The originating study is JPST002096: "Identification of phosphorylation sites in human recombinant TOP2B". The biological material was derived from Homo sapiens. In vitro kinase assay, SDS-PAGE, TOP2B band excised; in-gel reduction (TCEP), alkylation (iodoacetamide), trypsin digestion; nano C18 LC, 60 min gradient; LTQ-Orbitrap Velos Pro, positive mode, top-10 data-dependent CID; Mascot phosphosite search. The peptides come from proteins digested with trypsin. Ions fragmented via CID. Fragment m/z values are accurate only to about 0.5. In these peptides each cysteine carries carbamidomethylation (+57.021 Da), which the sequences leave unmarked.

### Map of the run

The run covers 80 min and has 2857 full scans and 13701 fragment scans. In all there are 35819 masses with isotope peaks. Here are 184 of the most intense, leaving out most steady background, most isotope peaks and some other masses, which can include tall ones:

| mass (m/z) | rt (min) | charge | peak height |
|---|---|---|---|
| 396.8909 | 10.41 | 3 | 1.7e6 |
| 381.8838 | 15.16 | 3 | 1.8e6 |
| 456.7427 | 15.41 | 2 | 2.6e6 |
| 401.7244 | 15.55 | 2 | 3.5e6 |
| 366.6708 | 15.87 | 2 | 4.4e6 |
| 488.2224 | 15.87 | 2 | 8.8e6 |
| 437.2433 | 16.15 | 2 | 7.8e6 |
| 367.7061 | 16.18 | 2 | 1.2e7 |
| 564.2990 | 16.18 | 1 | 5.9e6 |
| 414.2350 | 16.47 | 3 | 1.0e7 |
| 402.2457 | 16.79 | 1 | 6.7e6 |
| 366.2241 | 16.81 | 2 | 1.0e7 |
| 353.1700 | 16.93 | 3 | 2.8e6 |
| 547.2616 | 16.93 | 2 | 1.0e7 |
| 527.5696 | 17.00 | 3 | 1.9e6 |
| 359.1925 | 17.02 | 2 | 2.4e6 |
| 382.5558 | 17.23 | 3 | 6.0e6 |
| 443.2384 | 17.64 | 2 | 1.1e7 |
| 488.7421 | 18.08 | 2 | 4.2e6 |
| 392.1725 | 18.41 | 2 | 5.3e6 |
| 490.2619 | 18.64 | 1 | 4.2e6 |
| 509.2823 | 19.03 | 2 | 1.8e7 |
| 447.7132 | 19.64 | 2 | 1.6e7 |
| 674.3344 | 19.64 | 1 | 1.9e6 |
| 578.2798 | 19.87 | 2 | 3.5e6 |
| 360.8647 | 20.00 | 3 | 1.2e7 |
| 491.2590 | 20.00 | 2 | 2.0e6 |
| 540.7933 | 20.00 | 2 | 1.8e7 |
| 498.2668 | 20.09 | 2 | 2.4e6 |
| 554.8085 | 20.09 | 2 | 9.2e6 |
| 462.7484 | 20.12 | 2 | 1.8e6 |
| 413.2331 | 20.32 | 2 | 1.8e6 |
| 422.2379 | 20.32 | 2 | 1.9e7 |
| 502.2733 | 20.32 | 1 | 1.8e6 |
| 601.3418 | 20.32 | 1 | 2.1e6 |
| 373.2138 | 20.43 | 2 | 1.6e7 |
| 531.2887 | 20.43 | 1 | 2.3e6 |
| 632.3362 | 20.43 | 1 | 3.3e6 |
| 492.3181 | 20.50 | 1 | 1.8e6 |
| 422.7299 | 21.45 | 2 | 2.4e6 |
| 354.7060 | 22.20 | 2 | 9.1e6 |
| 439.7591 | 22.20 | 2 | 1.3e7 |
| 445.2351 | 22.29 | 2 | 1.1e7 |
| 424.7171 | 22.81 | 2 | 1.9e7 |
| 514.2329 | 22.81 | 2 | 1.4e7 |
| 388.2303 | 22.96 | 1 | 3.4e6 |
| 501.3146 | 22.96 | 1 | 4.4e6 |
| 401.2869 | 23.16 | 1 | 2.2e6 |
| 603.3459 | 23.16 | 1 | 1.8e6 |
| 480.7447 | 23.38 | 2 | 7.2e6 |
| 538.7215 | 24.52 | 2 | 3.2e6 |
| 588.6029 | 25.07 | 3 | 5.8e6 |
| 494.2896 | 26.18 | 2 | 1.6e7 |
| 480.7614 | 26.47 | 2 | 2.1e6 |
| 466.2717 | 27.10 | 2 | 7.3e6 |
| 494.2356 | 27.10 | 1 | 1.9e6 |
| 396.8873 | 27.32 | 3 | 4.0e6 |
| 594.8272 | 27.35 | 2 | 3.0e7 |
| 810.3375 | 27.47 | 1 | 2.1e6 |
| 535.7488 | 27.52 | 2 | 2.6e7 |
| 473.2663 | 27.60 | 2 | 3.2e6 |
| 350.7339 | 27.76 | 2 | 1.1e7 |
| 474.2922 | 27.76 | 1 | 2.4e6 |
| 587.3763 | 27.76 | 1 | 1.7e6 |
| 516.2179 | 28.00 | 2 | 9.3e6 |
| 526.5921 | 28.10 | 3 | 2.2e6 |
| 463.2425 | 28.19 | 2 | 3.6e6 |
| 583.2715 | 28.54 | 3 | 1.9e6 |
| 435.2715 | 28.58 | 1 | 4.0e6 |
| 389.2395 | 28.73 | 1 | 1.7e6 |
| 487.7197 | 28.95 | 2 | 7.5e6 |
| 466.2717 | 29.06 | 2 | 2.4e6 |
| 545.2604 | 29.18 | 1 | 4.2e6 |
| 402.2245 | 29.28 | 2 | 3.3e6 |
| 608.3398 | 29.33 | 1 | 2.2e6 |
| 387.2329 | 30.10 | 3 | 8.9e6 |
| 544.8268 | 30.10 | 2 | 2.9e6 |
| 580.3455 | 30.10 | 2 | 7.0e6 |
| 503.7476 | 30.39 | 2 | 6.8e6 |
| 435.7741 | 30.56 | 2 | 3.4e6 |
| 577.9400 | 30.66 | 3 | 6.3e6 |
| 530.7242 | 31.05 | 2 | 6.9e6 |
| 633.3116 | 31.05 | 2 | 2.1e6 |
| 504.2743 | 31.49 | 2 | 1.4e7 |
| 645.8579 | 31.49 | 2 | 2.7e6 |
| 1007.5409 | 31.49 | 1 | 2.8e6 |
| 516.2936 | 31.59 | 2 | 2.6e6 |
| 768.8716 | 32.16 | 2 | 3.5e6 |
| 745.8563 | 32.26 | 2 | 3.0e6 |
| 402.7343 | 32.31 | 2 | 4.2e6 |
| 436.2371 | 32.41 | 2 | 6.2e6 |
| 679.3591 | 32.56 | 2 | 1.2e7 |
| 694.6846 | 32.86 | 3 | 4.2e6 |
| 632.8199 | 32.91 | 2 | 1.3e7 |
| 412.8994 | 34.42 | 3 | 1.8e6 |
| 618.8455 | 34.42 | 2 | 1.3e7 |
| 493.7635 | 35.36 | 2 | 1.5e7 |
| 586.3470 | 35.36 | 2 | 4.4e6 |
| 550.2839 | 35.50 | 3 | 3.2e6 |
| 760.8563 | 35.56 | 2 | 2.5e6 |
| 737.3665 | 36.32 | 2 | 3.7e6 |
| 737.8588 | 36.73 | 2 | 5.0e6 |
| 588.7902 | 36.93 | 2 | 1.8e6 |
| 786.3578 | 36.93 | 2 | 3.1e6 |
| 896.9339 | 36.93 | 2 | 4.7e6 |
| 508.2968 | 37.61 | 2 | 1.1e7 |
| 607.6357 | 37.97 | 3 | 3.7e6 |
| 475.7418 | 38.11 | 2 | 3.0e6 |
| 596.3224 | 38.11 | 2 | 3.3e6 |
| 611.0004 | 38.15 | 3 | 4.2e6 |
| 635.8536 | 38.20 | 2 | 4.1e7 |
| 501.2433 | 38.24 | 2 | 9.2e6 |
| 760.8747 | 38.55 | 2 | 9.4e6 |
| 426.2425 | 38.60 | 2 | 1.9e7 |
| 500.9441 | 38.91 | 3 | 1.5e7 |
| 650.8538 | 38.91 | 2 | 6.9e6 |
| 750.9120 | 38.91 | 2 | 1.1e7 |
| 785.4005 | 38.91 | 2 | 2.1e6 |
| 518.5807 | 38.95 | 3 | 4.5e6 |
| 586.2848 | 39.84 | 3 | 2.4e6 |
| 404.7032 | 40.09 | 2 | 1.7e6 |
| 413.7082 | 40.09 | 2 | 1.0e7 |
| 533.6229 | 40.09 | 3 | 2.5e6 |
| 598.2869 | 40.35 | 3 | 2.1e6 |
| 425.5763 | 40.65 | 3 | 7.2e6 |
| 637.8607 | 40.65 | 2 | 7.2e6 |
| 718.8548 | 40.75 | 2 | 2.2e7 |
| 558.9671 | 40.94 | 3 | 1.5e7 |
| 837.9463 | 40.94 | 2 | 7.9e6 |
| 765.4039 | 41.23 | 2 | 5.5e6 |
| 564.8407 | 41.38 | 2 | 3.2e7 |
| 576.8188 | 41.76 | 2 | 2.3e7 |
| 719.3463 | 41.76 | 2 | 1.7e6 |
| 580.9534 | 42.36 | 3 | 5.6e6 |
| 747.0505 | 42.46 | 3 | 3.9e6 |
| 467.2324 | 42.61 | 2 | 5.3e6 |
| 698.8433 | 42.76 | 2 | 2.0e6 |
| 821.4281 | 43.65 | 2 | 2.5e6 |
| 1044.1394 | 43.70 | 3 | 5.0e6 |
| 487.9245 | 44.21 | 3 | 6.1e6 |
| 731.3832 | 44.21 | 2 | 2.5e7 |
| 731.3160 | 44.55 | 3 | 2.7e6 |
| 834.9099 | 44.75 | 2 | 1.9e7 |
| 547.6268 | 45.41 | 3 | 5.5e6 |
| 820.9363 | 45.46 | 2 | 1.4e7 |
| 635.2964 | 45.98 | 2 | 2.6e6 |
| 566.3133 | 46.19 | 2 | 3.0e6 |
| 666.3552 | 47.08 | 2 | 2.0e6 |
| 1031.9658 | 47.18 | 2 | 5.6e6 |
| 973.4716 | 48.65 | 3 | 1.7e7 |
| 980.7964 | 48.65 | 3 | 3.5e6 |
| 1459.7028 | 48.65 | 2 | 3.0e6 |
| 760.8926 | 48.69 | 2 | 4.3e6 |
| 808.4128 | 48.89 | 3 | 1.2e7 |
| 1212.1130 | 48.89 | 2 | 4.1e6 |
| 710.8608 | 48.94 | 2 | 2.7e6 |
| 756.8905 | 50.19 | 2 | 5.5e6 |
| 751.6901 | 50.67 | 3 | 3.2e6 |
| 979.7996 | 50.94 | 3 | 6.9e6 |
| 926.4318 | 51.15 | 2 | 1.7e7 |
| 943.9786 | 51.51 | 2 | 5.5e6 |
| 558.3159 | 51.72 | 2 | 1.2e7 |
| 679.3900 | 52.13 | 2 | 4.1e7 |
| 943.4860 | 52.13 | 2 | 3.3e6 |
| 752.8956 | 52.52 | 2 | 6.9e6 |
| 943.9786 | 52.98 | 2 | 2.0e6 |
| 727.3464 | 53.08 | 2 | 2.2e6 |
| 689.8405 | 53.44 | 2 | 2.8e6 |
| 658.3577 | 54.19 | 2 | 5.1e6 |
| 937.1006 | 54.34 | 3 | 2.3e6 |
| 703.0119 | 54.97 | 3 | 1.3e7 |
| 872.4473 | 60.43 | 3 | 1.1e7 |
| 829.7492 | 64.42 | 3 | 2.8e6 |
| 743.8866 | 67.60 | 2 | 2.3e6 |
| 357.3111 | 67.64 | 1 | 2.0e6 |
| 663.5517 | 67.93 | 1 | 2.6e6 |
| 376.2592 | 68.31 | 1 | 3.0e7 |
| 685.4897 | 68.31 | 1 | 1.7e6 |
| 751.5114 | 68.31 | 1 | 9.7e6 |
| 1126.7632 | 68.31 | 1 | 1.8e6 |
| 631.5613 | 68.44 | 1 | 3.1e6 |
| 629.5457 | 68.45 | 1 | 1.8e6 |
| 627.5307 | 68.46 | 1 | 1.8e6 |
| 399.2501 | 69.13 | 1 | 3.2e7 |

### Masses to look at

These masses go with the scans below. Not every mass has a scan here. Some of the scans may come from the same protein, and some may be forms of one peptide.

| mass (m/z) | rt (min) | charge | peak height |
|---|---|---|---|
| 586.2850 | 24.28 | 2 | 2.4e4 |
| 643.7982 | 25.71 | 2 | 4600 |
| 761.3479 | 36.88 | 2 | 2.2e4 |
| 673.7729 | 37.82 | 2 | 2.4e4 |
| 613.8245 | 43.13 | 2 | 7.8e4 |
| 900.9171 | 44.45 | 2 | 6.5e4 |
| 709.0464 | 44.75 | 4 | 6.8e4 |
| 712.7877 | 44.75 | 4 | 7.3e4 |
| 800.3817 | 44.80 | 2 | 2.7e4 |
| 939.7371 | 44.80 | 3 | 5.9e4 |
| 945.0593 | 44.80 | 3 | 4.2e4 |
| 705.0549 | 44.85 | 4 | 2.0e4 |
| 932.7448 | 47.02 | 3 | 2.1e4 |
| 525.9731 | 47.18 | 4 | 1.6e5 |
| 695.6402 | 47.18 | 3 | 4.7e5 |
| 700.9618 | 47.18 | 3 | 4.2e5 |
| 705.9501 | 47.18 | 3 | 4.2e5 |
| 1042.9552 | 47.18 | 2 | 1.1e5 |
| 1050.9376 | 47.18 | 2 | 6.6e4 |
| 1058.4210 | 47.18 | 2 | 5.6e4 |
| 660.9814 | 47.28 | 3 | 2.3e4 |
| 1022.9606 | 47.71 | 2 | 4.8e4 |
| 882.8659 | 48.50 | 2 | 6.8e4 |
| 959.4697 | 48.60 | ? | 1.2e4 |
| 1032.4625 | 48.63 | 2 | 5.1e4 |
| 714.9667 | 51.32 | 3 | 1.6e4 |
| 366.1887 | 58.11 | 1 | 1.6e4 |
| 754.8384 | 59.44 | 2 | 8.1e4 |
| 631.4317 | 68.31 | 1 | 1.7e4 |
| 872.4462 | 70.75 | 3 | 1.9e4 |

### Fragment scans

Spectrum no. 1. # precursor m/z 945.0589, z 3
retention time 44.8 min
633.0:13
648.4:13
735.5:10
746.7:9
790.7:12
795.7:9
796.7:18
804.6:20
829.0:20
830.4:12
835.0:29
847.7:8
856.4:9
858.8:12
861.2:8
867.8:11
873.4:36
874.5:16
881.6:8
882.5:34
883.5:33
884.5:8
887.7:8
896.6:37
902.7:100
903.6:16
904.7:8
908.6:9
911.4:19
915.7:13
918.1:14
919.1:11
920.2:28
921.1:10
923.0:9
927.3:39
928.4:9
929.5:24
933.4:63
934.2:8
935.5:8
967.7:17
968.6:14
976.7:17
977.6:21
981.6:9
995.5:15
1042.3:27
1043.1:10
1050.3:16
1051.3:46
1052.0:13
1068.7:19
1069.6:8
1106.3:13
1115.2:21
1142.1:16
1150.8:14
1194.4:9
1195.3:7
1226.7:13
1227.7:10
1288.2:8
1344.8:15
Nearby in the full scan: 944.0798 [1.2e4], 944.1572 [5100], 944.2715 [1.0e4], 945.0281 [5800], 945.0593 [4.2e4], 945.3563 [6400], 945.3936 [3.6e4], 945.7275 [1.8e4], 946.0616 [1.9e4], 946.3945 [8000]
Fragment assignments:
* 648.4 = y6
* 735.5 = y7 +S
* 882.5 = y8 +F
* 981.6 = y9 +V
* 1068.7 = y10 +S
* 1226.7 = y12 +SA
* 920.2 = y17^2
* 977.6 = y18^2 +D
* 1051.3 = y19^2 +F
* 1115.2 = y20^2 +K
* 1150.8 = y21^2 +A
* 873.4 = y24^3 +DDS
* 995.5 = b9
* 746.7 = b13^2
* 804.6 = b14^2 +D
* 847.7 = b15^2 +S
* 927.3 = b17^2 +AS
* 976.7 = b18^2 +V
* 1069.6 = y10 M+1
* 1227.7 = y12 M+1
Putative peptide: SEDDSAKFDSNEEDSASVFSPSFGLK, carrying a calcium ion in place of two protons (+37.947 Da) at an undetermined site
Assignment confidence: 90%
Source protein: DNA topoisomerase 2-beta (TOP2B, Q02880)

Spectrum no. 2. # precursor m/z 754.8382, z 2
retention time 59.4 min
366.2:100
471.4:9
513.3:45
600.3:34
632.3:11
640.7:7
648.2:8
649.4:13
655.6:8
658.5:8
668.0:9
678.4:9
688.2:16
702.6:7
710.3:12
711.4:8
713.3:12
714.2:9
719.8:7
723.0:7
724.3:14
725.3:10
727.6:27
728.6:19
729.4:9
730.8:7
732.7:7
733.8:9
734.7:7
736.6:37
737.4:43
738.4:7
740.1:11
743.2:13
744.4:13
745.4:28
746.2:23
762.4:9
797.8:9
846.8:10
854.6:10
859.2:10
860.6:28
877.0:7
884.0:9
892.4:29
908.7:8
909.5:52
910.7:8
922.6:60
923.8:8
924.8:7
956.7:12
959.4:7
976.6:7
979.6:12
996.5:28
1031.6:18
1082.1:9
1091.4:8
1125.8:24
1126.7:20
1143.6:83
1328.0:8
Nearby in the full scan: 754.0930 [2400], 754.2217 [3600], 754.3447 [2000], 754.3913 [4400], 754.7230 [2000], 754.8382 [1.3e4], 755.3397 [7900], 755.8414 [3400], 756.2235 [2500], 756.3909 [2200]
Fragment assignments:
* 366.2 = y3 +PSY
* 513.3 = y4 +F
* 600.3 = y5 +S
* 860.6 = y7 +LF
* 1031.6 = y9 +GN
* 649.4 = b6
* 762.4 = b7 +L
* 909.5 = b8 +F
* 996.5 = b9 +S
* 1143.6 = b10 +F
* 632.3 = b6-17
* 744.4 = b7-18
* 745.4 = b7-17
* 892.4 = b8-17
* 979.6 = b9-17
* 910.7 = b8 M+1
Putative peptide: SQDFGNLFSFPSY
Assignment confidence: 99%
Source protein: DNA topoisomerase 2-beta (TOP2B, Q02880)

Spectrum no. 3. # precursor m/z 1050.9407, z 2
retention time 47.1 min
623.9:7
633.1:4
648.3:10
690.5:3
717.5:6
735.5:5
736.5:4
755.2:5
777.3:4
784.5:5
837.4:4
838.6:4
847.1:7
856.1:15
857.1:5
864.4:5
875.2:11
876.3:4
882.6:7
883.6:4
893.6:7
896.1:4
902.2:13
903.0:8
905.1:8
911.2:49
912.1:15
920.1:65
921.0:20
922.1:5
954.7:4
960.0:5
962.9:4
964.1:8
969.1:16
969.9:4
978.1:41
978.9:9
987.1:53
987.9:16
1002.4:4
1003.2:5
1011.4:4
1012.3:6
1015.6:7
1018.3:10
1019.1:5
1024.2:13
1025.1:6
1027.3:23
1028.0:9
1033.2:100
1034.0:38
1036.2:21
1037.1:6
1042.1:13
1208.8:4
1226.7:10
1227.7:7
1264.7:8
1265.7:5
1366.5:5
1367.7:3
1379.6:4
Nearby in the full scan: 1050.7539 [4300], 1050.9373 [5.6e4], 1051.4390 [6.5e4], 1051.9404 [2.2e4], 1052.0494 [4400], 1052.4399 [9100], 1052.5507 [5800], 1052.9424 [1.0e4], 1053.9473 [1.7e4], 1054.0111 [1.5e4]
Compared with scan 1, this peptide measures about 732.29 Da lighter. The peaks in common include scan 1's y6, y7, y8, y12 and y17^2.
Fragment assignments:
* 648.3 = y6
* 735.5 = y7 +S
* 882.6 = y8 +F
* 1226.7 = y12
* 1379.6 = y13 +D(+37.95)
* 920.1 = y17^2
* 875.2 = b7
* 1033.2 = b9 +SA
* 1366.5 = b12 +SVF
* 864.4 = y8-18
* 1042.1 = p-18^2
* 883.6 = y8 M+1
* 1034.0 = b9 M+1
* 1227.7 = y12 M+1
* 1367.7 = b12 M+1
Putative peptide: FDSNEEDSASVFSPSFGLK + a calcium ion in place of two protons (+37.947 Da) (site open)
Assignment confidence: 90%
Source protein: DNA topoisomerase 2-beta (TOP2B, Q02880)

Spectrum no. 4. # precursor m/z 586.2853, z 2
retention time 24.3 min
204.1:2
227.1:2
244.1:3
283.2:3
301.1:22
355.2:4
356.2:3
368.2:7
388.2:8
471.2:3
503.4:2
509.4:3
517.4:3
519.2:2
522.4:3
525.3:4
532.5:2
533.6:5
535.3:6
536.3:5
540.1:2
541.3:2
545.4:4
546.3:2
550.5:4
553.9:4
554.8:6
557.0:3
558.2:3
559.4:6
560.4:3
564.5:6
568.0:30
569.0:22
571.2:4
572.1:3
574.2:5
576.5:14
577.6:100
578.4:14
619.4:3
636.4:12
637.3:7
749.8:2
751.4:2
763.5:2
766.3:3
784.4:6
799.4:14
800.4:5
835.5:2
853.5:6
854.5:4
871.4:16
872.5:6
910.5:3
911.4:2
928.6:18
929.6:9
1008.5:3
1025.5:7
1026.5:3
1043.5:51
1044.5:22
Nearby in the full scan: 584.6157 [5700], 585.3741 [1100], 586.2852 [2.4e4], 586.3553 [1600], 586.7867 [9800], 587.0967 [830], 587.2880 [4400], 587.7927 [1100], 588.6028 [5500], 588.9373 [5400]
Fragment assignments:
* 204.1 = y2 +GK
* 301.1 = y3 +P
* 388.2 = y4 +S
* 535.3 = y5 +F
* 636.4 = y6 +T
* 799.4 = y7 +Y
* 928.6 = y8 +E
* 1043.5 = y9 +D
* 244.1 = b2 +KD
* 536.3 = b4 +EY
* 637.3 = b5 +T
* 784.4 = b6 +F
* 871.4 = b7 +S
* 283.2 = y3-18
* 517.4 = y5-18
* 910.5 = y8-18
* 227.1 = b2-17
* 355.2 = b3-18
* 519.2 = b4-17
* 766.3 = b6-18
* 1008.5 = b9-17
* 577.6 = p-18^2
* 800.4 = y7 M+1
* 872.5 = b7 M+1
* 929.6 = y8 M+1
* 1044.5 = y9 M+1
Putative peptide: KDEYTFSPGK
Assignment confidence: 99%
Source protein: DNA topoisomerase 2-beta (TOP2B, Q02880)

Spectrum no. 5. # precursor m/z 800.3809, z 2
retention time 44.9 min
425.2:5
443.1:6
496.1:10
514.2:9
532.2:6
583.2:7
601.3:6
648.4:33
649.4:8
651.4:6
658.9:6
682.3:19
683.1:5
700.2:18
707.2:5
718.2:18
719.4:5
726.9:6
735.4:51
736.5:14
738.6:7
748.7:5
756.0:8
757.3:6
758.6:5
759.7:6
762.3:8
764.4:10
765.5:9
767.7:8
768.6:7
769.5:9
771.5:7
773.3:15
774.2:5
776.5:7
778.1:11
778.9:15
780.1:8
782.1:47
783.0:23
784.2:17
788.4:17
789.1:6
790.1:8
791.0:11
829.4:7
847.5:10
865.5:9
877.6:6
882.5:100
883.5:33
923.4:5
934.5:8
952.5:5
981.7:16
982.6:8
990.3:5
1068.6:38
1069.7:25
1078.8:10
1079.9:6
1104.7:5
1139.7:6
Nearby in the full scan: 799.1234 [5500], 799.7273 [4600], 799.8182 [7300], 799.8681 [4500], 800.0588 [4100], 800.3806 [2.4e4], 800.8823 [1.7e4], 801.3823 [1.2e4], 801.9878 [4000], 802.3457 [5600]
Relative to scan 3, the neutral mass is about 501.12 Da lighter. Recurring here: scan 3's y6, y7 and y8. Shifted by that mass: scan 3's b9 to 532.2 (b5 here).
Fragment assignments:
* 648.4 = y6
* 735.4 = y7 +S
* 882.5 = y8 +F
* 981.7 = y9 +V
* 1068.6 = y10 +S
* 1139.7 = y11 +A
* 532.2 = b5
* 718.2 = b7 +SV
* 952.5 = b9 +FS
* 443.1 = b4-18
* 514.2 = b5-18
* 601.3 = b6-18
* 700.2 = b7-18
* 934.5 = b9-18
* 865.5 = b8 or y8-17
* 649.4 = y6 M+1
* 719.4 = b7 M+1
* 736.5 = y7 M+1
* 883.5 = y8 M+1
* 982.6 = y9 M+1
* 1069.7 = y10 M+1
Putative peptide: EEDSASVFSPSFGLK
Assignment confidence: 90%
Source protein: DNA topoisomerase 2-beta (TOP2B, Q02880)

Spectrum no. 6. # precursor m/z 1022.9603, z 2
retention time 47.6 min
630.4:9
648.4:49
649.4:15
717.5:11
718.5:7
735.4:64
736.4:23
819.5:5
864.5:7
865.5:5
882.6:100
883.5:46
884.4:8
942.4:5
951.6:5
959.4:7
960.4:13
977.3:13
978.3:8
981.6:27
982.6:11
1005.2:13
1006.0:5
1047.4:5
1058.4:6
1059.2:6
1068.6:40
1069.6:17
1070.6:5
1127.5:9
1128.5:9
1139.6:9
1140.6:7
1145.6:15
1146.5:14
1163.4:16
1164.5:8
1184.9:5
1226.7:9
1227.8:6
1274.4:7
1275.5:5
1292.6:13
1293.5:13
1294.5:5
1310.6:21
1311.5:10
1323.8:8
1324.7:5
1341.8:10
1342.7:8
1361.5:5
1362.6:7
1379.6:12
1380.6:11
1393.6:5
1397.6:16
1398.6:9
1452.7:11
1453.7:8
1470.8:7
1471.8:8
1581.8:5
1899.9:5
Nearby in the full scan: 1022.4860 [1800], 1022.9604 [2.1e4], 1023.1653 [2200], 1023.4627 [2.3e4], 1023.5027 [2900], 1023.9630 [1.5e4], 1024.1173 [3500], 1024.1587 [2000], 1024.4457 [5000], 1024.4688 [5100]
Fragment assignments:
* 648.4 = y6
* 735.4 = y7 +S
* 882.6 = y8 +F
* 981.6 = y9 +V
* 1068.6 = y10 +S
* 1139.6 = y11 +A
* 1226.7 = y12 +S
* 1341.8 = y13 +D
* 1470.8 = y14 +E
* 1581.8 = y15 +E(-18.01)
* 819.5 = b7
* 977.3 = b9 +SA
* 1163.4 = b11 +SV
* 1310.6 = b12 +F
* 1397.6 = b13 +S
* 630.4 = y6-18
* 717.5 = y7-18
* 864.5 = y8-18
* 1323.8 = y13-18
* 1452.7 = y14-18
* 959.4 = b9-18
* 960.4 = b9-17
* 1047.4 = b10-17
* 1145.6 = b11-18
* 1292.6 = b12-18
* 1293.5 = b12-17
* 1379.6 = b13-18
* 649.4 = y6 M+1
* 736.4 = y7 M+1
* 883.5 = y8 M+1
* 978.3 = b9 M+1
* 982.6 = y9 M+1
* 1069.6 = y10 M+1
* 1140.6 = y11 M+1
* 1164.5 = b11 M+1
* 1227.8 = y12 M+1
* 1294.5 = b12-17 M+1
* 1311.5 = b12 M+1
* 1342.7 = y13 M+1
* 1380.6 = b13-18 M+1
* 1398.6 = b13 M+1
Putative peptide: FDSNE(-18.01)EDSASVFSPSFGLK
Assignment confidence: 35%
Other candidates: FD(-18.01)SNEEDSASVFSPSFGLK, probability 25%; FDS(-18.01)NEEDSASVFSPSFGLK, probability 15%; FDSNEE(-18.01)DSASVFSPSFGLK, probability 5%
Source protein: DNA topoisomerase 2-beta (TOP2B, Q02880)

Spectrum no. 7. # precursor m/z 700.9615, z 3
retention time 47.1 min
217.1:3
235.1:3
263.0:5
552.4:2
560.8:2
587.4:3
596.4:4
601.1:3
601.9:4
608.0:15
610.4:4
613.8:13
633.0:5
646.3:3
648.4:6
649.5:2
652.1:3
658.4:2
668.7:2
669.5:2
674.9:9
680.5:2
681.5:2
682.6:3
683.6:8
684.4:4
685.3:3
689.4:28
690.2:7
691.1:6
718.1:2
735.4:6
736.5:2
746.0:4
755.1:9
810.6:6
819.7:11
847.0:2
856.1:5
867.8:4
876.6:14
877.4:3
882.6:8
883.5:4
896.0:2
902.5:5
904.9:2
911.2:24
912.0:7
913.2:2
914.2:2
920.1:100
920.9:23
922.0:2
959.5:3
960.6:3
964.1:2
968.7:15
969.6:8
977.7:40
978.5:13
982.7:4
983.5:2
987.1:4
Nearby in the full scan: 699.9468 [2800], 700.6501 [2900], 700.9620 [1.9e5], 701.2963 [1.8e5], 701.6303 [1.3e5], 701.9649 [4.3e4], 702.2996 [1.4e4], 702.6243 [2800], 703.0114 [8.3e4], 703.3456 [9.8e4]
The same neutral mass as scan 3, at another charge and at about the same time. Recurring here: scan 3's y6, y7, y8 and y17^2.
Fragment assignments:
* 648.4 = y6
* 735.4 = y7 +S
* 882.6 = y8 +F
* 613.8 = y12^2
* 755.1 = y14^2 +ED(+37.95)
* 876.6 = y16^2 +NE
* 920.1 = y17^2 +S
* 977.7 = y18^2 +D
* 263.0 = b2 +FD
* 911.2 = y17-18^2
* 674.9 = b12-18^2
* 235.1 = a2
* 819.7 = y15^2 or b15^2
* 649.5 = y6 M+1
* 736.5 = y7 M+1
* 883.5 = y8 M+1
Putative peptide: FDSNEEDSASVFSPSFGLK with a calcium ion in place of two protons (+37.947 Da) (unlocalised)
Assignment confidence: 90%
Source protein: DNA topoisomerase 2-beta (TOP2B, Q02880)

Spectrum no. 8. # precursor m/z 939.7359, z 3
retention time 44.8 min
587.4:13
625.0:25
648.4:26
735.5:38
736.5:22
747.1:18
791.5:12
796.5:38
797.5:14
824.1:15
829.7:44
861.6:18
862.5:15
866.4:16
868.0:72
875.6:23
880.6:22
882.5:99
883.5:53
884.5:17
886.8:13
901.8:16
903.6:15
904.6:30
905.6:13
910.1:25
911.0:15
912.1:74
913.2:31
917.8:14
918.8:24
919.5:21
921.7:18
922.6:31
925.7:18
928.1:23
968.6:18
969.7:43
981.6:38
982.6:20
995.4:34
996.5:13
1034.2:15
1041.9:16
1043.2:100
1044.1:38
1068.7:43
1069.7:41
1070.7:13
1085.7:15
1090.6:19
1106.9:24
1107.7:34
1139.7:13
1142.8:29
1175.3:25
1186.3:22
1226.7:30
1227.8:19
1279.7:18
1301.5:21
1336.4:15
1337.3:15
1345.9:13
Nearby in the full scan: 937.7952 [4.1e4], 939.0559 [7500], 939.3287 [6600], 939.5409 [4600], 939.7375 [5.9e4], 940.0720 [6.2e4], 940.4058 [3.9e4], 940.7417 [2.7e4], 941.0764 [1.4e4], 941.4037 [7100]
Relative to scan 1, this peptide measures about 15.97 Da lighter. The peaks in common include that scan's b9, y6, y7, y8, y9, y10 and y12. Shifted by that mass, divided by the ion's charge: scan 1's b14^2 to 796.5, b18^2 to 968.6, y17^2 to 912.1, y18^2 to 969.7, y19^2 to 1043.2.
Fragment assignments:
* 648.4 = y6
* 735.5 = y7 +S
* 882.5 = y8 +F
* 981.6 = y9 +V
* 1068.7 = y10 +S
* 1139.7 = y11 +A
* 1226.7 = y12 +S
* 912.1 = y17^2
* 969.7 = y18^2 +D
* 1043.2 = y19^2 +F
* 1142.8 = y21^2 +AK
* 1186.3 = y22^2 +S
* 829.7 = y23^3 +D
* 868.0 = y24^3 +D
* 880.6 = b8
* 995.4 = b9 +D
* 796.5 = b14^2
* 875.6 = b16^2 +SA
* 918.8 = b17^2 +S
* 968.6 = b18^2 +V
* 1085.7 = b20^2 +FS
* 1279.7 = b24^2
* 1336.4 = b25^2 +L
* 866.4 = b16-18^2
* 736.5 = y7 M+1
* 883.5 = y8 M+1
* 982.6 = y9 M+1
* 996.5 = b9 M+1
* 1227.8 = y12 M+1
Putative peptide: SEDDSAKFDSNEEDSASVFSPSFGLK + a sodium ion in place of a proton (+21.982 Da) (site open)
Assignment confidence: 90%
Source protein: DNA topoisomerase 2-beta (TOP2B, Q02880)

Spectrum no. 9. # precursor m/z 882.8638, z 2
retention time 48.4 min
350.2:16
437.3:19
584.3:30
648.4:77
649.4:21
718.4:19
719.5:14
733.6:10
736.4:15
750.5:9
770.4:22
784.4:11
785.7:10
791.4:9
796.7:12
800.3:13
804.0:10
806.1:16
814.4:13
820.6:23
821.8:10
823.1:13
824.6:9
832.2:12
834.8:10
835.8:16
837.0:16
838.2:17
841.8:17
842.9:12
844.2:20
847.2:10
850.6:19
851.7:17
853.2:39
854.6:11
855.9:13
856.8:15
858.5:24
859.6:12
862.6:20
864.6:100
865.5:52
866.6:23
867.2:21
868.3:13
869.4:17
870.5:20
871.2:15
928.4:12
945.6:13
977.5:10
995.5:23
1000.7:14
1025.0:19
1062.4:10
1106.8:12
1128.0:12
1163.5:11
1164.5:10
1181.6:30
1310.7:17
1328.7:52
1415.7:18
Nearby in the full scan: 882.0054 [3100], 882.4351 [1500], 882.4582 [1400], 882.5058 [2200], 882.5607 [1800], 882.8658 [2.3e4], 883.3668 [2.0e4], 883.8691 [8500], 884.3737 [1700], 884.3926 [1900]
Fragment assignments:
* 437.3 = y4
* 584.3 = y5 +F
* 770.4 = y7 +SV
* 995.5 = b9
* 1181.6 = b11 +SV
* 1328.7 = b12 +F
* 977.5 = b9-18
* 1163.5 = b11-18
* 1310.7 = b12-18
* 350.2 = y3 or b3
* 1415.7 = y13 or b13
Putative peptide: FDSNEEDSASVFSPSF
Assignment confidence: 90%
Source protein: DNA topoisomerase 2-beta (TOP2B, Q02880)

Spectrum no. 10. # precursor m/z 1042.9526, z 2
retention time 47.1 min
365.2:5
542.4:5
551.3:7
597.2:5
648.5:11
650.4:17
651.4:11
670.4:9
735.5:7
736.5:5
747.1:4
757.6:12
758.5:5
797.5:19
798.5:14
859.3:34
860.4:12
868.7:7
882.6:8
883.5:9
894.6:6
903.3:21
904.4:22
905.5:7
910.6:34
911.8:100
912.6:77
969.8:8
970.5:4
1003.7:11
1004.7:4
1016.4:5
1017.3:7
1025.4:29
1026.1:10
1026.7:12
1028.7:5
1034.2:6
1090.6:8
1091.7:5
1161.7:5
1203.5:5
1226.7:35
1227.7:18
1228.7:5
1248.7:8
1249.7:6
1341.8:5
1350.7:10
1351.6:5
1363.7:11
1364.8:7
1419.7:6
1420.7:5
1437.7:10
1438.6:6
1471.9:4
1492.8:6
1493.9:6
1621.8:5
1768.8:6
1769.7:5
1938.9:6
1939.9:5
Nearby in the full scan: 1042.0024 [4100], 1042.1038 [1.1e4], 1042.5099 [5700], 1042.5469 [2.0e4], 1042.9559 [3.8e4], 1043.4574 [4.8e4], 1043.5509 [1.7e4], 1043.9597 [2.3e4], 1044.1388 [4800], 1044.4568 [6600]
Fragment assignments: none
Putative peptide: not identified

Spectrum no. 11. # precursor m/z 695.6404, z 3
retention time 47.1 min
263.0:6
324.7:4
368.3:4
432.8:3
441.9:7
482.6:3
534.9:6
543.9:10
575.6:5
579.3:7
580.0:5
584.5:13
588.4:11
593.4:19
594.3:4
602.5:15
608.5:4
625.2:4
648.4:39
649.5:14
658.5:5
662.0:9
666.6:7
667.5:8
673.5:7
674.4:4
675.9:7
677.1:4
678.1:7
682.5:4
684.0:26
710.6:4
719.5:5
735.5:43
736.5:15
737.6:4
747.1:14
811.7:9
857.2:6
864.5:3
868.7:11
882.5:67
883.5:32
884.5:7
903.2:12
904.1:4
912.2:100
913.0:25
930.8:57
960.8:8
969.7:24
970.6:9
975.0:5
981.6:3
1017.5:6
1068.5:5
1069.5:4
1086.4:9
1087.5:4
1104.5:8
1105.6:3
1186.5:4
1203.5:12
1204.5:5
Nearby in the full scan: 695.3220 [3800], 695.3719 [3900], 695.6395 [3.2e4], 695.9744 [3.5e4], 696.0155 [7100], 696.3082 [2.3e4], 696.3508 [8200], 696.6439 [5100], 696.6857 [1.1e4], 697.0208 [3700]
Fragment assignments: none
Putative peptide: no reliable match

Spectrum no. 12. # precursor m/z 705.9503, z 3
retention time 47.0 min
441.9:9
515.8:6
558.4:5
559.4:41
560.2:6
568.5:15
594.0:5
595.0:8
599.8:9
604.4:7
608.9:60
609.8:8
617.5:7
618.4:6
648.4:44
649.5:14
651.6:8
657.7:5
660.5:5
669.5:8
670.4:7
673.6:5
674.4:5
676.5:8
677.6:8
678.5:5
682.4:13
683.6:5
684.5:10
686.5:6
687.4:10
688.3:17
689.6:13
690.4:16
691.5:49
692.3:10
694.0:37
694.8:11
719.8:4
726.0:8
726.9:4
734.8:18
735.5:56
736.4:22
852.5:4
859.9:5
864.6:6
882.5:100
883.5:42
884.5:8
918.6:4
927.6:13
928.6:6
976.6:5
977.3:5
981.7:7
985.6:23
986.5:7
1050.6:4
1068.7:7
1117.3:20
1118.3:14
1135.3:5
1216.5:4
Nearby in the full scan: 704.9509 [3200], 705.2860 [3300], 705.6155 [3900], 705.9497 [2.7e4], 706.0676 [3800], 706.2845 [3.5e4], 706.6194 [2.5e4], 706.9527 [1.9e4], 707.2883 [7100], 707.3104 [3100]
Fragment assignments:
* 648.4 = y6
* 735.5 = y7 +S
* 882.5 = y8 +F
* 441.9 = y8^2
* 981.7 = y9 +V
* 1068.7 = y10 +S
* 927.6 = y17^2
* 977.3 = b8
* 1135.3 = b10 +AS
* 568.5 = b10^2
* 691.5 = b12^2 +VF
* 734.8 = b13^2 +S
* 985.6 = b18^2
* 864.6 = y8-18
* 1117.3 = b10-18
* 559.4 = b10-18^2
* 608.9 = b11-18^2
* 682.4 = b12-18^2
* 649.5 = y6 M+1
* 736.4 = y7 M+1
* 883.5 = y8 M+1
* 1118.3 = b10-18 M+1
Putative peptide: FDSNEEDSASVFSPSFGLK and an iron(III) ion in place of three protons (+52.911 Da), position not fixed by the fragments
Assignment confidence: 40%
Source protein: DNA topoisomerase 2-beta (TOP2B, Q02880), if the peptide is right

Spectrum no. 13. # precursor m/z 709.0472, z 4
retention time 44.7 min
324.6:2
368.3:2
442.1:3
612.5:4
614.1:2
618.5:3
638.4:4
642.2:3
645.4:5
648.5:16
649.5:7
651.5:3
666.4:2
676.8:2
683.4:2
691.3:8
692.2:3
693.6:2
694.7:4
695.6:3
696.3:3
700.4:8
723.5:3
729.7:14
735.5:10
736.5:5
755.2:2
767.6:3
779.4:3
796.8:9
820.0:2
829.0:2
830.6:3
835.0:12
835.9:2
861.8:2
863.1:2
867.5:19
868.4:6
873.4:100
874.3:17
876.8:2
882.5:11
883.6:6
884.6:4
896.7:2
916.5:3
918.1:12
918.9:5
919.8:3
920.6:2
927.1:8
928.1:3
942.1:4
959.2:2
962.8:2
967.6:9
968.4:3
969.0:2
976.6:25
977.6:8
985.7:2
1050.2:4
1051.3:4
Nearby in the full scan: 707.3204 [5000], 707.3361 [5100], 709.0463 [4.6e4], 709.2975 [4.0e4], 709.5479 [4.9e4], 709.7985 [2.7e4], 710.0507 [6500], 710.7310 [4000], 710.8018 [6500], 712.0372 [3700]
The same neutral mass as scan 1, at another charge and at about the same time. Recurring here: that scan's b17^2, b18^2, y6, y7, y8, y19^2 and y24^3.
Fragment assignments:
* 648.5 = y6
* 735.5 = y7 +S
* 882.5 = y8 +F
* 1051.3 = y19^2
* 796.8 = y22^3 +SAK
* 835.0 = y23^3 +D
* 873.4 = y24^3 +D
* 927.1 = b17^2
* 976.6 = b18^2 +V
* 1050.2 = b19^2 +F
* 918.1 = b17-18^2
* 967.6 = b18-18^2
* 649.5 = y6 M+1
* 736.5 = y7 M+1
Putative peptide: SEDDSAKFDSNEEDSASVFSPSFGLK with a calcium ion in place of two protons (+37.947 Da) (unlocalised)
Assignment confidence: 90%
Source protein: DNA topoisomerase 2-beta (TOP2B, Q02880)

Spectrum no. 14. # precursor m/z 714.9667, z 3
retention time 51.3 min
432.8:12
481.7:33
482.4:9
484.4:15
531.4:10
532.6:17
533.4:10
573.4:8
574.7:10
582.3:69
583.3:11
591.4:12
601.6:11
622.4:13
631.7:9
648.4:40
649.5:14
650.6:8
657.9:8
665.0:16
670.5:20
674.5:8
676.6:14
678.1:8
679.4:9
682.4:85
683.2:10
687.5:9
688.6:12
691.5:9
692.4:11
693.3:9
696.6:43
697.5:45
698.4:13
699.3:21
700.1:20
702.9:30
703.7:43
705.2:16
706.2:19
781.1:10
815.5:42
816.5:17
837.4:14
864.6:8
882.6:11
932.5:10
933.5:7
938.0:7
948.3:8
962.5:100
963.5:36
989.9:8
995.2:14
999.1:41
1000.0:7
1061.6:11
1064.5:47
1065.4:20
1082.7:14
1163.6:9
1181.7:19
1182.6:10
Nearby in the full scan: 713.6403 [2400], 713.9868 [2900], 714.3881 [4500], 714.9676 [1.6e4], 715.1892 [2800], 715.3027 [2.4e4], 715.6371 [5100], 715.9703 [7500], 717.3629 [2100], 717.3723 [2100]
Relative to scan 9, the neutral mass is about 378.17 Da heavier. The peaks in common include that scan's b11. Shifted by that mass: that scan's y4 to 815.5 (y7 here), y5 to 962.5 (y8 here).
Fragment assignments:
* 648.4 = y6
* 815.5 = y7 +S(+79.97)
* 962.5 = y8 +F
* 481.7 = y8^2
* 1061.6 = y9 +V
* 531.4 = y9^2
* 574.7 = y10^2 +S
* 837.4 = b7
* 1082.7 = b10 +SAS
* 1181.7 = b11 +V
* 591.4 = b11^2
* 665.0 = b12^2 +F
* 999.1 = b18^2
* 864.6 = y8-98
* 582.3 = b11-18^2
* 699.3 = b13-98^2
* 682.4 = p-98^3
* 649.5 = y6 M+1
* 816.5 = y7 M+1
* 963.5 = y8 M+1
* 1182.6 = b11 M+1
Putative peptide: FDSNEEDSASVFS(+79.97)PSFGLK
Assignment confidence: 90%
Source protein: DNA topoisomerase 2-beta (TOP2B, Q02880)

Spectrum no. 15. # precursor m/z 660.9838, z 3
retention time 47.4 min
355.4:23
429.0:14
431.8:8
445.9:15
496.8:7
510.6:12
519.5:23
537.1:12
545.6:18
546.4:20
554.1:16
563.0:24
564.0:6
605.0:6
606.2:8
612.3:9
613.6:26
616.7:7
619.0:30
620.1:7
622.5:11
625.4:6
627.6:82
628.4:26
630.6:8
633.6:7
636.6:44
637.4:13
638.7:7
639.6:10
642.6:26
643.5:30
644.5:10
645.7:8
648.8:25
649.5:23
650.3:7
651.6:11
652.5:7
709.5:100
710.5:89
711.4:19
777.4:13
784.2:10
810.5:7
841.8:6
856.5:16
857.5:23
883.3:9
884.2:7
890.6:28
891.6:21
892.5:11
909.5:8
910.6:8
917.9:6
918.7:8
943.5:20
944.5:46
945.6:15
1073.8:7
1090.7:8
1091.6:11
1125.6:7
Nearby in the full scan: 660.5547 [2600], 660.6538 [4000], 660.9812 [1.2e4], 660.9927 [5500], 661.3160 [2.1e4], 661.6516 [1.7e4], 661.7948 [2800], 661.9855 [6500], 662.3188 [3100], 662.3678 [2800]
Fragment assignments:
* 612.3 = y5
* 709.5 = y6 +P
* 355.4 = y6^2
* 856.5 = y7 +F
* 429.0 = y7^2
* 943.5 = y8 +S
* 1090.7 = y9 +F
* 606.2 = b5
* 1125.6 = b10
* 636.6 = b11^2 +F
Putative peptide: KSQDFGN(+0.98)LFSFPSYSQK
Assignment confidence: 35%
Other candidates: KSQDFGNLFSFPSYSQ(+0.98)K, probability 20%; KSQ(+0.98)DFGNLFSFPSYSQK, probability 10%
Source protein: DNA topoisomerase 2-beta (TOP2B, Q02880), if the peptide is right

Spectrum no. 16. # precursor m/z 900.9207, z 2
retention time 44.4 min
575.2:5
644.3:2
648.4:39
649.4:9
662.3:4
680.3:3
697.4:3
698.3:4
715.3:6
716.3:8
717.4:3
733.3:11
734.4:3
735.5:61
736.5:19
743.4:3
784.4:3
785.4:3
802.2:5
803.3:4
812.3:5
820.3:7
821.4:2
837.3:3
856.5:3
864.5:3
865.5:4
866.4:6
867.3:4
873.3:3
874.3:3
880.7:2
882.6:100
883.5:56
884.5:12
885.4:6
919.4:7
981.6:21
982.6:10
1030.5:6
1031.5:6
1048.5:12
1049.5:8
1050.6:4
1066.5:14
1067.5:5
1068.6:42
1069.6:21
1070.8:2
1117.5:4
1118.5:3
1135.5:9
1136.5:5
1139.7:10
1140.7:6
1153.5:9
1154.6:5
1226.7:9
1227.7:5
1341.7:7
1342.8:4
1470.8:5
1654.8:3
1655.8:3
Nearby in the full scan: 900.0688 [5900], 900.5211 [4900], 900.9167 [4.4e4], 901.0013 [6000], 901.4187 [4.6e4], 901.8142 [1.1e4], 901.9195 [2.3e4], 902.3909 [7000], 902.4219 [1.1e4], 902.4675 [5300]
Compared with scan 5, the neutral mass is about 201.08 Da heavier. Shared peaks include scan 5's y6, y7, y8, y9, y10 and y11. Shifted by that mass: that scan's b5 to 733.3 (b7 here), b7 to 919.4 (b9 here), b9 to 1153.5 (b11 here).
Fragment assignments:
* 648.4 = y6
* 735.5 = y7 +S
* 882.6 = y8 +F
* 981.6 = y9 +V
* 1068.6 = y10 +S
* 1139.7 = y11 +A
* 1226.7 = y12 +S
* 1341.7 = y13 +D
* 1470.8 = y14 +E
* 575.2 = b5
* 662.3 = b6 +S
* 733.3 = b7 +A
* 820.3 = b8 +S
* 919.4 = b9 +V
* 1066.5 = b10 +F
* 1153.5 = b11 +S
* 1654.8 = b16
* 864.5 = y8-18
* 865.5 = y8-17
* 644.3 = b6-18
* 715.3 = b7-18
* 716.3 = b7-17
* 1048.5 = b10-18
* 1135.5 = b11-18
* 649.4 = y6 M+1
* 734.4 = b7 M+1
* 736.5 = y7 M+1
* 821.4 = b8 M+1
* 883.5 = y8 M+1
* 982.6 = y9 M+1
* 1067.5 = b10 M+1
* 1069.6 = y10 M+1
* 1140.7 = y11 M+1
* 1154.6 = b11 M+1
* 1227.7 = y12 M+1
* 1342.8 = y13 M+1
* 1655.8 = b16 M+1
Putative peptide: SNEEDSASVFSPSFGLK
Assignment confidence: 99%
Source protein: DNA topoisomerase 2-beta (TOP2B, Q02880)

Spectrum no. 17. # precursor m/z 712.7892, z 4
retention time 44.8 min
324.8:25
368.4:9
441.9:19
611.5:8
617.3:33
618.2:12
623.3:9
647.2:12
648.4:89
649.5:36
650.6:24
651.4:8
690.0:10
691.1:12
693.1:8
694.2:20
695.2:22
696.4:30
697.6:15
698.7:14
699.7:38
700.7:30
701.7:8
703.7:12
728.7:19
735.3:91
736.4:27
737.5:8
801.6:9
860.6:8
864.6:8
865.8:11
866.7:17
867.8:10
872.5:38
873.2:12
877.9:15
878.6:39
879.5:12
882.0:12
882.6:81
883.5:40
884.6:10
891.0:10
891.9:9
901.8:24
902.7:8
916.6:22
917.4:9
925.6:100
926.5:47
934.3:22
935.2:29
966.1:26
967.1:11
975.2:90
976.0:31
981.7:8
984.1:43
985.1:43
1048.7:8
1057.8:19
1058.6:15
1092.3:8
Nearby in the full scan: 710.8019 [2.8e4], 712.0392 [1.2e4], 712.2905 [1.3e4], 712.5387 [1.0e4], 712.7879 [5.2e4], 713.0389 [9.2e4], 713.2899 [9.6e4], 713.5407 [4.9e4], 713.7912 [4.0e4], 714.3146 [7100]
Fragment assignments:
* 648.4 = y6
* 324.8 = y6^2
* 735.3 = y7 +S
* 368.4 = y7^2
* 882.6 = y8 +F
* 441.9 = y8^2
* 981.7 = y9 +V
* 801.6 = y22^3
* 891.0 = b16^2
* 934.3 = b17^2 +S
* 984.1 = b18^2 +V
* 1057.8 = b19^2 +F
* 882.0 = b16-18^2
* 925.6 = b17-18^2
* 1048.7 = b19-18^2
* 649.5 = y6 M+1
* 736.4 = y7 M+1
* 883.5 = y8 M+1
Putative peptide: SEDDSAKFDSNEEDSASVFSPSFGLK with an iron(III) ion in place of three protons (+52.911 Da) (unlocalised)
Assignment confidence: 40%
Source protein: DNA topoisomerase 2-beta (TOP2B, Q02880), if the peptide is right

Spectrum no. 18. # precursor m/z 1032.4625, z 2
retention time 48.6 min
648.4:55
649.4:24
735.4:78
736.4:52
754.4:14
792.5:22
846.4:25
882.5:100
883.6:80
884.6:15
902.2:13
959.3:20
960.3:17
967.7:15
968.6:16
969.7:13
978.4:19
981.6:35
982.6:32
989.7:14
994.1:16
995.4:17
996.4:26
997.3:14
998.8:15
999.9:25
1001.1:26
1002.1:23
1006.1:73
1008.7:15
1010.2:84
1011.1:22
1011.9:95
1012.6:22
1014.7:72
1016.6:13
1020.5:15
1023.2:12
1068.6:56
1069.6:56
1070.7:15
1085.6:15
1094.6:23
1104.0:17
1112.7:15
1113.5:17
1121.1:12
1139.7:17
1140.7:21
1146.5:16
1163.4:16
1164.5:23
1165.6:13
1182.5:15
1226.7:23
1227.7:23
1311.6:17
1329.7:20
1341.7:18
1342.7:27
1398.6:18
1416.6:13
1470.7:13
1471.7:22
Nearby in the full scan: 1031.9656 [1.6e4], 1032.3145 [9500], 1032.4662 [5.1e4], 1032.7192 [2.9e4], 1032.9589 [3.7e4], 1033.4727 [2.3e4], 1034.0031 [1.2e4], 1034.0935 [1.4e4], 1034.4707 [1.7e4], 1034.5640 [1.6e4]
Against scan 7, this peptide measures about 36.95 Da lighter. Recurring here: scan 7's y6, y7 and y8.
Fragment assignments:
* 648.4 = y6
* 735.4 = y7 +S
* 882.5 = y8 +F
* 981.6 = y9 +V
* 1068.6 = y10 +S
* 1139.7 = y11 +A
* 1226.7 = y12 +S
* 1341.7 = y13 +D
* 1470.7 = y14 +E
* 996.4 = b9
* 1182.5 = b11 +SV
* 1329.7 = b12 +F
* 1416.6 = b13 +S
* 978.4 = b9-18
* 1164.5 = b11-18
* 1311.6 = b12-18
* 1398.6 = b13-18
* 649.4 = y6 M+1
* 997.3 = b9 M+1
* 1165.6 = b11-18 M+1
Putative peptide: FDSN(+0.98)EEDSASVFSPSFGLK
Assignment confidence: 85%
Source protein: DNA topoisomerase 2-beta (TOP2B, Q02880)

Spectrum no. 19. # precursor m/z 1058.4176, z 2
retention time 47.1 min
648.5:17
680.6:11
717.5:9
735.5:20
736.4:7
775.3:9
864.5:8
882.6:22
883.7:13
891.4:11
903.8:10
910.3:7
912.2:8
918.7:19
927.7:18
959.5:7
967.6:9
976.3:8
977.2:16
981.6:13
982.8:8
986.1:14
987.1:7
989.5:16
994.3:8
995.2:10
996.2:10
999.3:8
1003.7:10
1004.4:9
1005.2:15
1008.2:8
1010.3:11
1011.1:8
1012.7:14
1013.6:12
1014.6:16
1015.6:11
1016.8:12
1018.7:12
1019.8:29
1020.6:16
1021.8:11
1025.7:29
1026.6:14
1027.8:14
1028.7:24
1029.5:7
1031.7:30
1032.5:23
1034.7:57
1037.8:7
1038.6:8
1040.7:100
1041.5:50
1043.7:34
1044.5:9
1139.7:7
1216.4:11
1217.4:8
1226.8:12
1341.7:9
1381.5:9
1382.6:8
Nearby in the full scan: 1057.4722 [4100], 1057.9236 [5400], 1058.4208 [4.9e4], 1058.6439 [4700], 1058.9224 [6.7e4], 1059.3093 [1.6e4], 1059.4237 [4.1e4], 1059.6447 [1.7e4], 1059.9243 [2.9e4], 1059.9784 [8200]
Fragment assignments: none
Putative peptide: unknown

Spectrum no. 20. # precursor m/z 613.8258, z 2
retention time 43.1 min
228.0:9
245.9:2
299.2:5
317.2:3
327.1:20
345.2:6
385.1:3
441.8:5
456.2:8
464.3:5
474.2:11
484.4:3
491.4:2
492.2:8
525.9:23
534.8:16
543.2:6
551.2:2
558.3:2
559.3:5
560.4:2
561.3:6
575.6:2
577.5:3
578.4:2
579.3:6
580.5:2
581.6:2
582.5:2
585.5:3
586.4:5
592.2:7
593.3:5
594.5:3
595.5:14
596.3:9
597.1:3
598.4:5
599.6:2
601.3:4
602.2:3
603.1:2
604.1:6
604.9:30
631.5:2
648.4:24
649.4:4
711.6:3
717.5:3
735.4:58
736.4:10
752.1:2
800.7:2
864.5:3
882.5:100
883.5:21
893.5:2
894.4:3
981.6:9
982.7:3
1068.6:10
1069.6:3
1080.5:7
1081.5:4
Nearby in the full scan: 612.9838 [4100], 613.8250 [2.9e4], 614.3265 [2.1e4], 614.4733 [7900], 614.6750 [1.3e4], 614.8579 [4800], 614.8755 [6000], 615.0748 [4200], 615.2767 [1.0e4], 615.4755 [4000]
Relative to scan 5, this peptide measures about 373.11 Da lighter. Recurring here: that scan's y6, y7, y8, y9 and y10. Shifted by that mass: scan 5's b7 to 345.2 (b4 here), b9 to 579.3 (b6 here).
Fragment assignments:
* 648.4 = y6
* 735.4 = y7 +S
* 882.5 = y8 +F
* 441.8 = y8^2
* 981.6 = y9 +V
* 1068.6 = y10 +S
* 534.8 = y10^2
* 345.2 = b4
* 492.2 = b5 +F
* 579.3 = b6 +S
* 1080.5 = b11
* 299.2 = y3-18
* 717.5 = y7-18
* 864.5 = y8-18
* 525.9 = y10-18^2
* 228.0 = b3-18
* 327.1 = b4-18
* 474.2 = b5-18
* 561.3 = b6-18
* 604.9 = p-18^2
* 580.5 = b6 M+1
* 649.4 = y6 M+1
* 736.4 = y7 M+1
* 883.5 = y8 M+1
* 982.7 = y9 M+1
* 1069.6 = y10 M+1
* 1081.5 = b11 M+1
Putative peptide: SASVFSPSFGLK
Assignment confidence: 99%
Source protein: DNA topoisomerase 2-beta (TOP2B, Q02880)

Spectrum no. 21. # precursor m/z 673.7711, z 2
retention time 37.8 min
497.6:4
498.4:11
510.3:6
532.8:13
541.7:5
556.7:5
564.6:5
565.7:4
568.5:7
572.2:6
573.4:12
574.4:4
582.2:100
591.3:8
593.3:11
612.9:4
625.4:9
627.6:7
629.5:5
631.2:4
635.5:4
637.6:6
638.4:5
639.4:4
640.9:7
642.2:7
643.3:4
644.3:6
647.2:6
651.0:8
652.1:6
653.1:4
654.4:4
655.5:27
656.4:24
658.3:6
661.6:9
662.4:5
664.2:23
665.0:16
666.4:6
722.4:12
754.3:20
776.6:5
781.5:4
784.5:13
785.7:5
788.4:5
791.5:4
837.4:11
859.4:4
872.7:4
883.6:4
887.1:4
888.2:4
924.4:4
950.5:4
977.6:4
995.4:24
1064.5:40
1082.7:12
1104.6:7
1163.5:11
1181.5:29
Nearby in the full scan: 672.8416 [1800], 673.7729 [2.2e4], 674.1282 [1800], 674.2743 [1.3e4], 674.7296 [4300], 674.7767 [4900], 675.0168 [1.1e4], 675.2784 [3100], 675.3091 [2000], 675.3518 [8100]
Fragment assignments:
* 510.3 = y5
* 625.4 = y6 +D
* 754.3 = y7 +E
* 593.3 = b5
* 722.4 = b6 +E
* 837.4 = b7 +D
* 924.4 = b8 +S
* 995.4 = b9 +A
* 1181.5 = b11 +SV
* 1064.5 = b10-18
* 1163.5 = b11-18
Putative peptide: FDSNEEDSASVF
Assignment confidence: 99%
Source protein: DNA topoisomerase 2-beta (TOP2B, Q02880)

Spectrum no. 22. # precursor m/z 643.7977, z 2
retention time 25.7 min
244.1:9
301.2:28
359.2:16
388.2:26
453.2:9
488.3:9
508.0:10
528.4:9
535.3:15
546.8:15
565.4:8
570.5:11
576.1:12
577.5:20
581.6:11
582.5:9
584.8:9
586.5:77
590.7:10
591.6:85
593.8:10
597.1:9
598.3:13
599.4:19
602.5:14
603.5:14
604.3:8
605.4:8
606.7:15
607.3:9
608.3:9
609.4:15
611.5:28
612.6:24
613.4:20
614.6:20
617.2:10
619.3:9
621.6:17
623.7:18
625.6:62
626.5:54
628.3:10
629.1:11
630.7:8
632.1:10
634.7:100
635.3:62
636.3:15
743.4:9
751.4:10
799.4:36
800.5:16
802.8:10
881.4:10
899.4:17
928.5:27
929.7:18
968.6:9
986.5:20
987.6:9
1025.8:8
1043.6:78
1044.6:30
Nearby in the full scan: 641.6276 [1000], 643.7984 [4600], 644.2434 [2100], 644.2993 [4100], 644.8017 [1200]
Against scan 4, this peptide measures about 115.02 Da heavier. Shared peaks include scan 4's y3, y4, y5, y6, y7, y8 and y9. Moved by the same mass: scan 4's b2 to 359.2 (b3 here), b6 to 899.4 (b7 here), b7 to 986.5 (b8 here).
Fragment assignments:
* 301.2 = y3 +PGK
* 388.2 = y4 +S
* 535.3 = y5 +F
* 636.3 = y6 +T
* 799.4 = y7 +Y
* 928.5 = y8 +E
* 1043.6 = y9 +D
* 586.5 = y10^2 +K
* 244.1 = b2 +DK
* 359.2 = b3 +D
* 488.3 = b4 +E
* 899.4 = b7 +YTF
* 986.5 = b8 +S
* 881.4 = b7-18
* 634.7 = p-18^2
* 800.5 = y7 M+1
* 929.7 = y8 M+1
* 987.6 = b8 M+1
* 1044.6 = y9 M+1
Putative peptide: DKDEYTFSPGK
Assignment confidence: 99%
Source protein: DNA topoisomerase 2-beta (TOP2B, Q02880)

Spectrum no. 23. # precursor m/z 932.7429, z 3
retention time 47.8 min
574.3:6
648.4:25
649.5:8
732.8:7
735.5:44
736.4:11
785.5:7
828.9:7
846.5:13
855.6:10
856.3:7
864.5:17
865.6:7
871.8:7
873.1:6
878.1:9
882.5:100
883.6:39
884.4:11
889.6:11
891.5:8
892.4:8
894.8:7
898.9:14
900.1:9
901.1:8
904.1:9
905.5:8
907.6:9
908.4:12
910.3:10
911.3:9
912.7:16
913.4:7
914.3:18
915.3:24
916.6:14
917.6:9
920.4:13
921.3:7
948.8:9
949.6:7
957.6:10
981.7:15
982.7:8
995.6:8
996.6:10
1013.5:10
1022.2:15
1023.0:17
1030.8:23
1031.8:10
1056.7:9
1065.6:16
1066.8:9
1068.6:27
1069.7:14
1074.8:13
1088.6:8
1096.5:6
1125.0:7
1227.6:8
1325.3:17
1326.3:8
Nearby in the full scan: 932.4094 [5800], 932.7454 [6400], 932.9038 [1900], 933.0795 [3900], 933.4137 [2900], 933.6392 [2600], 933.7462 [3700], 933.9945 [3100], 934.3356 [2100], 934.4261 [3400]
Fragment assignments:
* 648.4 = y6
* 735.5 = y7 +S
* 882.5 = y8 +F
* 981.7 = y9 +V
* 1068.6 = y10 +S
* 995.6 = b9
* 785.5 = b14^2
* 828.9 = b15^2 +S
* 957.6 = b18^2 +ASV
* 1074.8 = b20^2 +FS
* 1325.3 = b25^2
* 898.9 = b17-18^2
* 1065.6 = b20-18^2
* 864.5 = b16^2 or y8-18
* 649.5 = y6 M+1
* 736.4 = y7 M+1
* 883.6 = y8 M+1
* 982.7 = y9 M+1
* 1069.7 = y10 M+1
Putative peptide: SEDDSAKFDSNEEDSASVFSPSFGLK with an M+1 precursor
Assignment confidence: 80%
Other candidates: SEDDSAKFDSN(+0.98)EEDSASVFSPSFGLK, probability 5%
Source protein: DNA topoisomerase 2-beta (TOP2B, Q02880)

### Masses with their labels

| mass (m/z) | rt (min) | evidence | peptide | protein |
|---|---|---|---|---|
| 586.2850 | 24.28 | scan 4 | KDEYTFSPGK | TOP2B |
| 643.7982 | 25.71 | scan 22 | DKDEYTFSPGK | TOP2B |
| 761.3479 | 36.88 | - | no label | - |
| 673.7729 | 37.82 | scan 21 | FDSNEEDSASVF | TOP2B |
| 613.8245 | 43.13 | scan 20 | SASVFSPSFGLK | TOP2B |
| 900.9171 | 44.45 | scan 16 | SNEEDSASVFSPSFGLK | TOP2B |
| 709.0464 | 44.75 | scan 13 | SEDDSAKFDSNEEDSASVFSPSFGLK + a calcium ion in place of two protons (+37.947 Da) (site open) | TOP2B |
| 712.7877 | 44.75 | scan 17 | SEDDSAKFDSNEEDSASVFSPSFGLK, carrying an iron(III) ion in place of three protons (+52.911 Da) at an undetermined site (only a guess) | TOP2B, if the peptide is right |
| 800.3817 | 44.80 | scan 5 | EEDSASVFSPSFGLK | TOP2B |
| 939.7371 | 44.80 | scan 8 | SEDDSAKFDSNEEDSASVFSPSFGLK and a sodium ion in place of a proton (+21.982 Da), position not fixed by the fragments | TOP2B |
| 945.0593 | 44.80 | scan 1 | SEDDSAKFDSNEEDSASVFSPSFGLK with a calcium ion in place of two protons (+37.947 Da); the site is not settled | TOP2B |
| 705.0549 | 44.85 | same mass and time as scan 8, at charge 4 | SEDDSAKFDSNEEDSASVFSPSFGLK and a sodium ion in place of a proton (+21.982 Da), position not fixed by the fragments | TOP2B |
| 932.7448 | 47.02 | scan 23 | SEDDSAKFDSNEEDSASVFSPSFGLK with an M+1 precursor (uncertain) | TOP2B |
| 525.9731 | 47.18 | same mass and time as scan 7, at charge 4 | FDSNEEDSASVFSPSFGLK plus a calcium ion in place of two protons (+37.947 Da), site not determined | TOP2B |
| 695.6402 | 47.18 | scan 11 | no label | - |
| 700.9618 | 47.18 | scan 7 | FDSNEEDSASVFSPSFGLK, carrying a calcium ion in place of two protons (+37.947 Da) at an undetermined site | TOP2B |
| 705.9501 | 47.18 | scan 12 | FDSNEEDSASVFSPSFGLK plus an iron(III) ion in place of three protons (+52.911 Da), site not determined (only a guess) | TOP2B, if the peptide is right |
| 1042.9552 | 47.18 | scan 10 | no label | - |
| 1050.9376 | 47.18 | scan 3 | FDSNEEDSASVFSPSFGLK with a calcium ion in place of two protons (+37.947 Da); the site is not settled | TOP2B |
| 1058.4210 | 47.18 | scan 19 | no label | - |
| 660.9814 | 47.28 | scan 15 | KSQDFGN(+0.98)LFSFPSYSQK (only a guess) | TOP2B, if the peptide is right |
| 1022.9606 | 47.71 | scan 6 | FDSNE(-18.01)EDSASVFSPSFGLK (site uncertain) | TOP2B |
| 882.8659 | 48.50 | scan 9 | FDSNEEDSASVFSPSF | TOP2B |
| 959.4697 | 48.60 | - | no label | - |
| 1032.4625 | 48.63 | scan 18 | FDSN(+0.98)EEDSASVFSPSFGLK | TOP2B |
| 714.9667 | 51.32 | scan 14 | FDSNEEDSASVFS(+79.97)PSFGLK | TOP2B |
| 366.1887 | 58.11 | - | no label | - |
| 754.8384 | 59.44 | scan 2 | SQDFGNLFSFPSY | TOP2B |
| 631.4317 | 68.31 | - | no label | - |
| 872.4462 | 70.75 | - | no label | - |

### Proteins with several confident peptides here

- Scans 1, 2, 3, 4, 5, 6, 7, 8, 9, 13, 14, 16, 18, 20, 21, 22 and 23: 10 peptides of DNA topoisomerase 2-beta (TOP2B, Q02880). These scans cover residues 1417-1427, 1441-1453 and 1457-1482 of its 1626 residues. Scans 12, 15 and 17 may belong here too.